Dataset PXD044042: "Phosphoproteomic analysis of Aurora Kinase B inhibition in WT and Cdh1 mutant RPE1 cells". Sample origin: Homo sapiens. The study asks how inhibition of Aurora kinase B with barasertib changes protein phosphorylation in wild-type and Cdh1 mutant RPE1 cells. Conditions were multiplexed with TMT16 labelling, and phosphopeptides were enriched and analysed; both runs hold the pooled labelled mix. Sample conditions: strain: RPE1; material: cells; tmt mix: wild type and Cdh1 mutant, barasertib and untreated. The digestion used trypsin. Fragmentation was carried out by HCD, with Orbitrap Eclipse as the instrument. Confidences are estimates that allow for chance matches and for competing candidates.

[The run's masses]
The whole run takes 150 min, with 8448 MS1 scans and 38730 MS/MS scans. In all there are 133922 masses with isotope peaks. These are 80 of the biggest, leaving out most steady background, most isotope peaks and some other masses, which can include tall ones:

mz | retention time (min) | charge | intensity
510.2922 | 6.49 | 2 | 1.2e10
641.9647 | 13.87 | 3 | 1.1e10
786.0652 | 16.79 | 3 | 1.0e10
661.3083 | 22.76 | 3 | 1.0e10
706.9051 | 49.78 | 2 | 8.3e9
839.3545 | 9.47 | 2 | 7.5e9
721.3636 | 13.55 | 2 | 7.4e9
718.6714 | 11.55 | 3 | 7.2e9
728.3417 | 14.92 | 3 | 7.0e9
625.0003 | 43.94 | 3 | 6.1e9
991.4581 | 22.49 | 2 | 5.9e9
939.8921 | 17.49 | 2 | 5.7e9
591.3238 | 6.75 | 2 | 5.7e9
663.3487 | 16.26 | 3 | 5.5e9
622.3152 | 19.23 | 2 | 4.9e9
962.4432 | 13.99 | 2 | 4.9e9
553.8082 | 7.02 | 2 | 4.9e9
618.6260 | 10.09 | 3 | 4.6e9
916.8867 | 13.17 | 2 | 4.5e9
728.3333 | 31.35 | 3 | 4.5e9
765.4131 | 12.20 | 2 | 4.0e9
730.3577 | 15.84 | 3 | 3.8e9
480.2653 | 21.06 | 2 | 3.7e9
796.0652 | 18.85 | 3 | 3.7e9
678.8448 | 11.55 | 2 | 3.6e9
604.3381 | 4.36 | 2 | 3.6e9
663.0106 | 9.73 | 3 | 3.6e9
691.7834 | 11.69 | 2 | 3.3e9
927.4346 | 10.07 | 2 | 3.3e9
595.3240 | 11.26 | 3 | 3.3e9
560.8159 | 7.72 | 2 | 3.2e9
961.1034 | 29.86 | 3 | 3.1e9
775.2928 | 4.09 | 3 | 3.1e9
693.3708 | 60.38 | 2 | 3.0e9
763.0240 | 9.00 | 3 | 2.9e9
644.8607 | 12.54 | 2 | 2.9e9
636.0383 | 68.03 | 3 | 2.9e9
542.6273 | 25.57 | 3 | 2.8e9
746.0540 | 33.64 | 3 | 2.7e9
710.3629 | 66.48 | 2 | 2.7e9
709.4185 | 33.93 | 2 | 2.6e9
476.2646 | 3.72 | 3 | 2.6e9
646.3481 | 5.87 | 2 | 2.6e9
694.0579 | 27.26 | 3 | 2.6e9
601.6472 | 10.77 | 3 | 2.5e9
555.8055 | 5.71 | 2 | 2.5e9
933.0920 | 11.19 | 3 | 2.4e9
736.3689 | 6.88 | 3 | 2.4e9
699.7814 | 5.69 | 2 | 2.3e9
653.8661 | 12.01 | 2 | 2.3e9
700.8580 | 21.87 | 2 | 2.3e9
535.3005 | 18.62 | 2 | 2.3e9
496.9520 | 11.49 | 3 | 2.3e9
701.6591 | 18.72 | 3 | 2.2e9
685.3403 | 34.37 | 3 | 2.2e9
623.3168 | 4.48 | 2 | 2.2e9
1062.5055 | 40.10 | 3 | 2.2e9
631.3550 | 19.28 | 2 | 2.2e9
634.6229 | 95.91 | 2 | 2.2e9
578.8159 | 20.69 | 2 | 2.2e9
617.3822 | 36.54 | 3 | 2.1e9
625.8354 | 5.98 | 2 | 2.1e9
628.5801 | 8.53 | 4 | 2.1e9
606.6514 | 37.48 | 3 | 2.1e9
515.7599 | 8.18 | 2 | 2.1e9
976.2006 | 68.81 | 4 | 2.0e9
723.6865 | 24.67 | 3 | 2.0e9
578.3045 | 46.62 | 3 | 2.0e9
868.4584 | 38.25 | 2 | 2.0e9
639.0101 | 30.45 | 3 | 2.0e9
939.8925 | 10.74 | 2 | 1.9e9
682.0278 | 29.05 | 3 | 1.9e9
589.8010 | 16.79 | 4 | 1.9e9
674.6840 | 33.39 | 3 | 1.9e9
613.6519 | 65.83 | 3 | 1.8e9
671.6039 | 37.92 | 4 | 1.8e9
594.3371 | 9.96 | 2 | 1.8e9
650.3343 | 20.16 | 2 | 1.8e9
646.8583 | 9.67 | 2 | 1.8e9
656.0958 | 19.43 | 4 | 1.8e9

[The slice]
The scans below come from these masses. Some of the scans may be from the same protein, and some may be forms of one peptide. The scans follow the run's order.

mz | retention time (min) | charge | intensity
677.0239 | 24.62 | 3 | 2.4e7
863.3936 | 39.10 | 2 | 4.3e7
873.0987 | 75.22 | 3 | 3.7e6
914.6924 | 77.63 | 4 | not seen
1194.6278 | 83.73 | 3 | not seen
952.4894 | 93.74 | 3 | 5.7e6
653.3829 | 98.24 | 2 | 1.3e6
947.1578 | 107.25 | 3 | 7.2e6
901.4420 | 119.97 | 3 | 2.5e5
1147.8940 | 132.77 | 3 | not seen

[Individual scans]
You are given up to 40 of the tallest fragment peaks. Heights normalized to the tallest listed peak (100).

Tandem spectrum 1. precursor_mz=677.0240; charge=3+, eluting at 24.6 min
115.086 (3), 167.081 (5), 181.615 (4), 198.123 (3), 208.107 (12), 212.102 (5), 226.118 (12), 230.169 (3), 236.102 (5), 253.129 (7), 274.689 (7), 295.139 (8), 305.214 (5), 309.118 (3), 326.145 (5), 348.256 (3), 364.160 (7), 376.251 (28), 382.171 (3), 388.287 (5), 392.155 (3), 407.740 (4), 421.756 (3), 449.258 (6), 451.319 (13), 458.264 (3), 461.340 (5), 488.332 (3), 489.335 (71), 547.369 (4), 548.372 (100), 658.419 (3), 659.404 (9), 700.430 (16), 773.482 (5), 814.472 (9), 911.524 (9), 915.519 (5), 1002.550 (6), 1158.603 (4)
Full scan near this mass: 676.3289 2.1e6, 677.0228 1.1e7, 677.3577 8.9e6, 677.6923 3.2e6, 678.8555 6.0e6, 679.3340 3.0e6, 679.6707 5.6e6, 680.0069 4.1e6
Sequence: (tmtpro)-ALPNNTSSS(ph)PQPK(tmtpro) (prob. 0.95)
Protein: Cellular tumor antigen p53 (TP53, P04637)
Fragment ions:
* 198.123 = internal-PQ-CO
* 212.102 = internal-PN
* 226.118 = internal-PQ
* 274.689 = y2(2+)
* 305.214 = tag ion
* 326.145 = internal-PNN
* 348.256 = a1
* 376.251 = b1
* 421.756 = y5-H3PO4(2+)
* 451.319 = y1
* 461.340 = a2
* 489.335 = b2
* 548.372 = y2
* 658.419 = y3-H2O
* 659.404 = y3-NH3
* 700.430 = b4
* 773.482 = y4
* 814.472 = b5
* 915.519 = b6
* 1002.550 = b7
* 1158.603 = b9-H3PO4

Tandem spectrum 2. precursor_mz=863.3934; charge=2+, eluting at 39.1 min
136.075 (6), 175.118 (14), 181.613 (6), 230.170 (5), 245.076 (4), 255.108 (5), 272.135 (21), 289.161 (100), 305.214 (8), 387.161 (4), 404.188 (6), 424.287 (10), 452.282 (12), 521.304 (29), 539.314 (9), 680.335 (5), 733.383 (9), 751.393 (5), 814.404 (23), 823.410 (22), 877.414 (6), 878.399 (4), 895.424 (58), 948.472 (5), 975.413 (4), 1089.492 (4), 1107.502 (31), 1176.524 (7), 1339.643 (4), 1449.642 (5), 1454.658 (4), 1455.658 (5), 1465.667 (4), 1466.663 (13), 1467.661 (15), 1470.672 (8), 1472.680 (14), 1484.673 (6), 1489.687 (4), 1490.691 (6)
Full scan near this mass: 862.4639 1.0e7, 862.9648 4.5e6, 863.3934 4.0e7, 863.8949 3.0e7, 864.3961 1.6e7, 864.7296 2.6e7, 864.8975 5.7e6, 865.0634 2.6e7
Sequence: (tmtpro)-FS(ph)PDSQYIDNR (prob. 0.98)
Protein: Partitioning defective 3 homolog (PARD3, Q8TEW0)
Fragment ions:
* 136.075 = imm. Y
* 175.118 = y1
* 272.135 = y2-NH3
* 289.161 = y2
* 305.214 = tag ion
* 387.161 = y3-NH3
* 404.188 = y3
* 424.287 = a1
* 452.282 = b1
* 521.304 = b2-H3PO4
* 680.335 = y5
* 733.383 = b4-H3PO4
* 814.404 = p-H3PO4(2+)
* 877.414 = y7-H2O
* 878.399 = y7-NH3
* 895.424 = y7
* 948.472 = b6-H3PO4
* 1089.492 = y9-H2O
* 1107.502 = y9
* 1176.524 = y10-H3PO4
* 1339.643 = b9-H3PO4

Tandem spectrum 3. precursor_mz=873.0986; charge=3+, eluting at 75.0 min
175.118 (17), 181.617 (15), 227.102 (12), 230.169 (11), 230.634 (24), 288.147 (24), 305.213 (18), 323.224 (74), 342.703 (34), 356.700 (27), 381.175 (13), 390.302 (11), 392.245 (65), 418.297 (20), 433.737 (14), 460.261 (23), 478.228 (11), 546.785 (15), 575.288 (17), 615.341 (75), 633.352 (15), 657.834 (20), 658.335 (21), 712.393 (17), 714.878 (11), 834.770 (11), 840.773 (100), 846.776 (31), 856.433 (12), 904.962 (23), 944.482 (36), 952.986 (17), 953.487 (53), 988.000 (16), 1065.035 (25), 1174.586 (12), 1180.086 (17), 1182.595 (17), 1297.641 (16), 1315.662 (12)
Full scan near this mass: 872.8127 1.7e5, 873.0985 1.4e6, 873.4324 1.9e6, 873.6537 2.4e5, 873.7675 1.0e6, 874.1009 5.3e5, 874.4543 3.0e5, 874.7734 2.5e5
Sequence: (tmtpro)-SPGS(ph)PPGPELPIETALDDRER (prob. 0.90)
Protein: Partitioning defective 3 homolog (PARD3, Q8TEW0)
Fragment ions:
* 175.118 = y1
* 230.634 = y3(2+)
* 288.147 = y4(2+)
* 305.213 = tag ion
* 381.175 = internal-PGPE
* 392.245 = b1
* 460.261 = y3
* 478.228 = internal-PPGPE
* 575.288 = y4
* 615.341 = b4-H3PO4
* 657.834 = y11(2+)
* 658.335 = y11(2+) isotope
* 712.393 = b5-H3PO4
* 944.482 = y17-NH3(2+)
* 952.986 = y17(2+)
* 1297.641 = y11-NH3

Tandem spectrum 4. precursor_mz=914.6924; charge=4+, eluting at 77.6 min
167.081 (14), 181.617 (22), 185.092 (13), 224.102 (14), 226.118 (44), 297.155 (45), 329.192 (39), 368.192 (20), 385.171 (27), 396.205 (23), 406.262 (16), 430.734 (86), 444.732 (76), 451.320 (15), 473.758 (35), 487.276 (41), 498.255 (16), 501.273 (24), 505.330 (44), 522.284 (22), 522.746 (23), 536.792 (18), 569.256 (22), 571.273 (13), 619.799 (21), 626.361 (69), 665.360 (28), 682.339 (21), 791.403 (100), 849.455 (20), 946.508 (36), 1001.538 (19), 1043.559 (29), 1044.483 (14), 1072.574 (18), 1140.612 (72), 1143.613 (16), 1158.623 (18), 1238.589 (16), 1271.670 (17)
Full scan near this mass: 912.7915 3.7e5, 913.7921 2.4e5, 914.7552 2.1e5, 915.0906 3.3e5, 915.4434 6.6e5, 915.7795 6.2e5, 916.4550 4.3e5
Sequence: (tmtpro)-TVC(cam)GS(ph)PLAAQPSPSAELPQAAPPPPGS(ph)PSLPGR (prob. 0.90)
Protein: Myocardin-related transcription factor A (MRTFA, Q969V6)
Fragment ions:
* 167.081 = internal-PS-H2O
* 185.092 = internal-PS
* 226.118 = internal-QP
* 297.155 = internal-AQP
* 329.192 = y3
* 368.192 = internal-AAQP
* 385.171 = internal-PSAE
* 406.262 = b1
* 473.758 = y10-H3PO4(2+)
* 498.255 = internal-PSAEL
* 505.330 = b2
* 522.284 = y11-H3PO4(2+)
* 522.746 = y10(2+)
* 569.256 = internal-PSPSAE
* 571.273 = y11(2+)
* 619.799 = y12(2+)
* 626.361 = y6
* 665.360 = b3
* 791.403 = b5-H3PO4
* 849.455 = y9-H3PO4
* 946.508 = y10-H3PO4
* 1001.538 = b7-H3PO4
* 1043.559 = y11-H3PO4
* 1044.483 = y10
* 1072.574 = b8-H3PO4
* 1140.612 = y12-H3PO4
* 1143.613 = b9-H3PO4
* 1238.589 = y12
* 1271.670 = b10-H3PO4

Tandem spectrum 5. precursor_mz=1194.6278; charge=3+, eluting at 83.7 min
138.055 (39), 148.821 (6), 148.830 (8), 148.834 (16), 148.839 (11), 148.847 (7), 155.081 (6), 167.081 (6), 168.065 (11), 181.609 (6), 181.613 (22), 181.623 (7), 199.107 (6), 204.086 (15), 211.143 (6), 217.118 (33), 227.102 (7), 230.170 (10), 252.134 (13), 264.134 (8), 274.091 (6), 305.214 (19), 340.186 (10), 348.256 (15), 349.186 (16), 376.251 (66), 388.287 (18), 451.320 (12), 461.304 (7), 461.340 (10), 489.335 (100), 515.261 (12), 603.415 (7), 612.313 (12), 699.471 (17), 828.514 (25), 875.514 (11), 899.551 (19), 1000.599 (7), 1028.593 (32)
Sequence: (tmtpro)-ALPLEAEPPPGPPS(ph)PSVTTEGQAVK(tmtpro)PEPT (prob. 0.50); (tmtpro)-ALPLEAEPPPGPPSPS(ph)VTTEGQAVK(tmtpro)PEPT (prob. 0.15); (tmtpro)-ALPLEAEPPPGPPSPSVTT(ph)EGQAVK(tmtpro)PEPT (prob. 0.10); (tmtpro)-ALPLEAEPPPGPPSPSVT(ph)TEGQAVK(tmtpro)PEPT (prob. 0.10)
The peaks do not settle the modification site.
Protein: Zinc finger protein 276 (ZNF276, Q8N554)
Fragment ions for the leading candidate:
* 155.081 = internal-PG
* 199.107 = y2-H2O
* 211.143 = internal-LP
* 217.118 = y2
* 227.102 = internal-EP
* 252.134 = internal-PPG
* 305.214 = tag ion
* 340.186 = internal-PLE
* 348.256 = a1
* 349.186 = internal-PPPG
* 376.251 = b1
* 461.340 = a2
* 489.335 = b2
* 603.415 = internal-AVK(tmtpro)
* 699.471 = b4
* 828.514 = b5
* 875.514 = y5
* 899.551 = b6
* 1000.599 = a7
* 1028.593 = b7

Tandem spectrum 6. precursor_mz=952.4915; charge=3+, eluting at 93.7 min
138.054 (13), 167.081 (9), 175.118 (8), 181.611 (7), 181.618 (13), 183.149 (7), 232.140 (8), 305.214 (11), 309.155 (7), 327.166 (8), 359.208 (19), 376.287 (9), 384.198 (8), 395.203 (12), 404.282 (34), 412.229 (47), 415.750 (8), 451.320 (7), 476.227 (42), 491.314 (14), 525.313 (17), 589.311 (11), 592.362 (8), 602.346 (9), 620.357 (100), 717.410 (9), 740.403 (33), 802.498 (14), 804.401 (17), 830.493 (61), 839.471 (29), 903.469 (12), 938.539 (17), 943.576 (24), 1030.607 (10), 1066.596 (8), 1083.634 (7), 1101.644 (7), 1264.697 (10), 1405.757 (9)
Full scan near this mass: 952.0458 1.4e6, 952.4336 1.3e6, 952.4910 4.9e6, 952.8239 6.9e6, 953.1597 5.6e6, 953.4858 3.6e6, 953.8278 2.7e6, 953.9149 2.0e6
Sequence: (tmtpro)-VSEPLLSATSAS(ph)PTQVVSQLPM(ox)GR (prob. 0.50); (tmtpro)-VSEPLLSATS(ph)ASPTQVVSQLPM(ox)GR (prob. 0.20); (tmtpro)-VSEPLLSATSASPT(ph)QVVSQLPM(ox)GR (prob. 0.15); (tmtpro)-VSEPLLSAT(ph)SASPTQVVSQLPM(ox)GR (prob. 0.10)
The peaks do not settle the modification site.
Protein: Myocardin-related transcription factor A (MRTFA, Q969V6)
Fragment ions for the leading candidate:
* 175.118 = y1
* 232.140 = y2
* 305.214 = tag ion
* 309.155 = internal-PTQ-H2O
* 327.166 = internal-PTQ
* 376.287 = a1
* 404.282 = b1
* 412.229 = y4-CH4SO
* 476.227 = y4
* 491.314 = b2
* 525.313 = y5-CH4SO
* 589.311 = y5
* 592.362 = a3
* 602.346 = b3-H2O
* 620.357 = b3
* 717.410 = b4
* 740.403 = y7-CH4SO
* 802.498 = a5
* 804.401 = y7
* 830.493 = b5
* 839.471 = y8-CH4SO
* 903.469 = y8
* 938.539 = y9-CH4SO
* 943.576 = b6
* 1030.607 = b7
* 1066.596 = y10-CH4SO
* 1083.634 = b8-H2O
* 1101.644 = b8
* 1264.697 = y12-CH4SO

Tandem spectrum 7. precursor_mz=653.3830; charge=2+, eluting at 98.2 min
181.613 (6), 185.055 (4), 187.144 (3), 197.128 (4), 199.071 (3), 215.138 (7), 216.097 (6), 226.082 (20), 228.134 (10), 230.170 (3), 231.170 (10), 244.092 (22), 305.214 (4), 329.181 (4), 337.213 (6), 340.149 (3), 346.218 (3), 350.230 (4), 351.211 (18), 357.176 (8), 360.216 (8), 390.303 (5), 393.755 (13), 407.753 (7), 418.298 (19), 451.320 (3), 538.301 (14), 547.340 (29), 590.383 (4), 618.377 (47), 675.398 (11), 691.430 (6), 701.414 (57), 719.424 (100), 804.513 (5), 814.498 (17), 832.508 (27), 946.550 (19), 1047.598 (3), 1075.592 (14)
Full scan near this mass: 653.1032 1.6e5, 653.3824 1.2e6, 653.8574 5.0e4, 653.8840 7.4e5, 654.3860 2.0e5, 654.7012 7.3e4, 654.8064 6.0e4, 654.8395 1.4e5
Sequence: (tmtpro)-LEATINELV (prob. 0.99)
Protein: Thioredoxin (TXN, P10599)
Fragment ions:
* 187.144 = internal-TI-CO
* 197.128 = internal-TI-H2O
* 215.138 = internal-TI
* 216.097 = internal-NE-CO
* 226.082 = internal-NE-H2O
* 228.134 = internal-IN
* 231.170 = y2
* 244.092 = internal-NE
* 305.214 = tag ion
* 329.181 = internal-TIN
* 357.176 = internal-INE
* 360.216 = y3
* 390.303 = a1
* 418.298 = b1
* 547.340 = b2
* 590.383 = a3
* 618.377 = b3
* 691.430 = a4
* 701.414 = b4-H2O
* 719.424 = b4
* 804.513 = a5
* 814.498 = b5-H2O
* 832.508 = b5
* 946.550 = b6
* 1047.598 = a7
* 1075.592 = b7

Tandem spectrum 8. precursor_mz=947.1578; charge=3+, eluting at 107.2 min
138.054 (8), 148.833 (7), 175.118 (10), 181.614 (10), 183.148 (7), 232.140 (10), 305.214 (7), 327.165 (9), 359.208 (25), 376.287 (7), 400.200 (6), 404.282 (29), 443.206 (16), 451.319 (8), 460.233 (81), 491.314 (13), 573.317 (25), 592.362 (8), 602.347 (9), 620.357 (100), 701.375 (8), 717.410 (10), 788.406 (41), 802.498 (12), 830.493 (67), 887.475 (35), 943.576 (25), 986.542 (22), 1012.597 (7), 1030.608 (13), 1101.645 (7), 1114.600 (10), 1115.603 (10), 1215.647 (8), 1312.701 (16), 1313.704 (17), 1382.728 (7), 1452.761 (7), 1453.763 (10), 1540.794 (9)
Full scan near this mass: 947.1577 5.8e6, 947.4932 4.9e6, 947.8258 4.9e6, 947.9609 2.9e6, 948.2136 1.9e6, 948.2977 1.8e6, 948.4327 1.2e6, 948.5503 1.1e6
Sequence: (tmtpro)-VSEPLLSATSAS(ph)PTQVVSQLPMGR (prob. 0.80); (tmtpro)-VSEPLLSATS(ph)ASPTQVVSQLPMGR (prob. 0.10); (tmtpro)-VSEPLLSAT(ph)SASPTQVVSQLPMGR (prob. 0.05)
The peaks do not settle the modification site.
Protein: Myocardin-related transcription factor A (MRTFA, Q969V6)
Fragment ions for the leading candidate:
* 175.118 = y1
* 232.140 = y2
* 305.214 = tag ion
* 327.165 = internal-PTQ
* 376.287 = a1
* 404.282 = b1
* 443.206 = y4-NH3
* 460.233 = y4
* 491.314 = b2
* 573.317 = y5
* 592.362 = a3
* 602.347 = b3-H2O
* 620.357 = b3
* 701.375 = y6
* 717.410 = b4
* 788.406 = y7
* 802.498 = a5
* 830.493 = b5
* 887.475 = y8
* 943.576 = b6
* 986.542 = y9
* 1012.597 = b7-H2O
* 1030.608 = b7
* 1101.645 = b8
* 1114.600 = y10
* 1115.603 = y10 isotope
* 1215.647 = y11
* 1312.701 = y12
* 1313.704 = y12 isotope
* 1452.761 = y14-H3PO4
* 1453.763 = y14-H3PO4 isotope

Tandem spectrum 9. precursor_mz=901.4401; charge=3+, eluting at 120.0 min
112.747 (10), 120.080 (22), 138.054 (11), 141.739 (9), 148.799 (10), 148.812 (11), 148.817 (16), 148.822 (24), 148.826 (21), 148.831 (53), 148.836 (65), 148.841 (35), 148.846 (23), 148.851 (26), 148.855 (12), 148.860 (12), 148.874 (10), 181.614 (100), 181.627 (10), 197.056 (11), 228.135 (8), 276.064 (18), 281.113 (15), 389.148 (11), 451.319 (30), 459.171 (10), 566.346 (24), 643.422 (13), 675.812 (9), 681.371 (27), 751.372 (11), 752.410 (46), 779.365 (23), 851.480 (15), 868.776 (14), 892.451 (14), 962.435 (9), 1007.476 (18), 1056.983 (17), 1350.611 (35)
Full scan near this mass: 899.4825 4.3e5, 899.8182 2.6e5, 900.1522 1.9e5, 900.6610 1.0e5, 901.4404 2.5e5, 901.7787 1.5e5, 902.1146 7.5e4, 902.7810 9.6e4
Sequence: LEHGDGGILDLDDILC(cam)DVADDK(tmtpro) (prob. 0.90)
Protein: Partitioning defective 3 homolog (PARD3, Q8TEW0)
Fragment ions:
* 228.135 = internal-GGI
* 389.148 = internal-LC(cam)D
* 451.319 = y1
* 459.171 = internal-DLDD
* 566.346 = y2
* 675.812 = b13(2+)
* 681.371 = y3
* 751.372 = a8
* 752.410 = y4
* 779.365 = b8
* 851.480 = y5
* 892.451 = b9
* 1007.476 = b10
* 1350.611 = b13

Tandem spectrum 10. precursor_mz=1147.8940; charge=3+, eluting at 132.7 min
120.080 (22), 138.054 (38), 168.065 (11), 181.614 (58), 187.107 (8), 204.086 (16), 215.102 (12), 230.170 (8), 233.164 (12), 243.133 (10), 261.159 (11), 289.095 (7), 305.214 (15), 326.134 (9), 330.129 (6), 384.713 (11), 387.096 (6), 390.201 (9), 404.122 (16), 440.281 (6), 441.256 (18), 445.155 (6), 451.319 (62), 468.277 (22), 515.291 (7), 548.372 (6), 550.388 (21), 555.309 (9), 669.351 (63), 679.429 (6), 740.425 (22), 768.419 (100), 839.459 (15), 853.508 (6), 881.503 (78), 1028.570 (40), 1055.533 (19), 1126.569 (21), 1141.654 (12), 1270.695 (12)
Sequence: (tmtpro)-YSNVIFLEVDVDDC(cam)QDVASEC(cam)EVK(tmtpro) (prob. 0.99)
Protein: Thioredoxin (TXN, P10599)
Fragment ions:
* 120.080 = imm. F
* 187.107 = internal-VD-CO
* 215.102 = internal-VD
* 233.164 = internal-IF-CO
* 243.133 = internal-LE
* 261.159 = internal-IF
* 289.095 = internal-C(cam)Q
* 305.214 = tag ion
* 330.129 = internal-DVD
* 390.201 = internal-FLE
* 404.122 = internal-DC(cam)Q
* 440.281 = a1
* 445.155 = internal-DVDD
* 451.319 = y1
* 468.277 = b1
* 550.388 = y2
* 555.309 = b2
* 669.351 = b3
* 679.429 = y3
* 740.425 = a4
* 768.419 = b4
* 839.459 = y4
* 853.508 = a5
* 881.503 = b5
* 1028.570 = b6
* 1055.533 = y6
* 1126.569 = y7
* 1141.654 = b7
* 1270.695 = b8

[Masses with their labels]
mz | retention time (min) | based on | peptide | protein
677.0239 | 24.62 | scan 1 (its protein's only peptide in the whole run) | (tmtpro)-ALPNNTSSS(ph)PQPK(tmtpro) | TP53 (rests on one peptide)
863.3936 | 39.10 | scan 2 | (tmtpro)-FS(ph)PDSQYIDNR | PARD3
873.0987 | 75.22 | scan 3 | (tmtpro)-SPGS(ph)PPGPELPIETALDDRER | PARD3
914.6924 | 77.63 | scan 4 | (tmtpro)-TVC(cam)GS(ph)PLAAQPSPSAELPQAAPPPPGS(ph)PSLPGR | MRTFA
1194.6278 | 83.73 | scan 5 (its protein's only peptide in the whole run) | (tmtpro)-ALPLEAEPPPGPPS(ph)PSVTTEGQAVK(tmtpro)PEPT (site uncertain) | ZNF276 (rests on one peptide)
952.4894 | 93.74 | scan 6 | (tmtpro)-VSEPLLSATSAS(ph)PTQVVSQLPM(ox)GR (site uncertain) | MRTFA
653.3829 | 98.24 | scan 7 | (tmtpro)-LEATINELV | TXN
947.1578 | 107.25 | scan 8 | (tmtpro)-VSEPLLSATSAS(ph)PTQVVSQLPMGR (site uncertain) | MRTFA
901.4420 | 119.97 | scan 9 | LEHGDGGILDLDDILC(cam)DVADDK(tmtpro) | PARD3
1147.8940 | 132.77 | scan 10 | (tmtpro)-YSNVIFLEVDVDDC(cam)QDVASEC(cam)EVK(tmtpro) | TXN

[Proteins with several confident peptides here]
- Scans 2, 3 and 9: 3 peptides of Partitioning defective 3 homolog (PARD3, Q8TEW0). These scans cover residues 51-72, 382-392 and 692-712 of its 1356 residues.
- Scans 4, 6 and 8: 2 peptides of Myocardin-related transcription factor A (MRTFA, Q969V6). These scans cover residues 145-168 and 781-813 of its 931 residues.
- Scans 7 and 10: 2 peptides of Thioredoxin (TXN, P10599). These scans cover residues 49-72 and 97-105 of its 105 residues.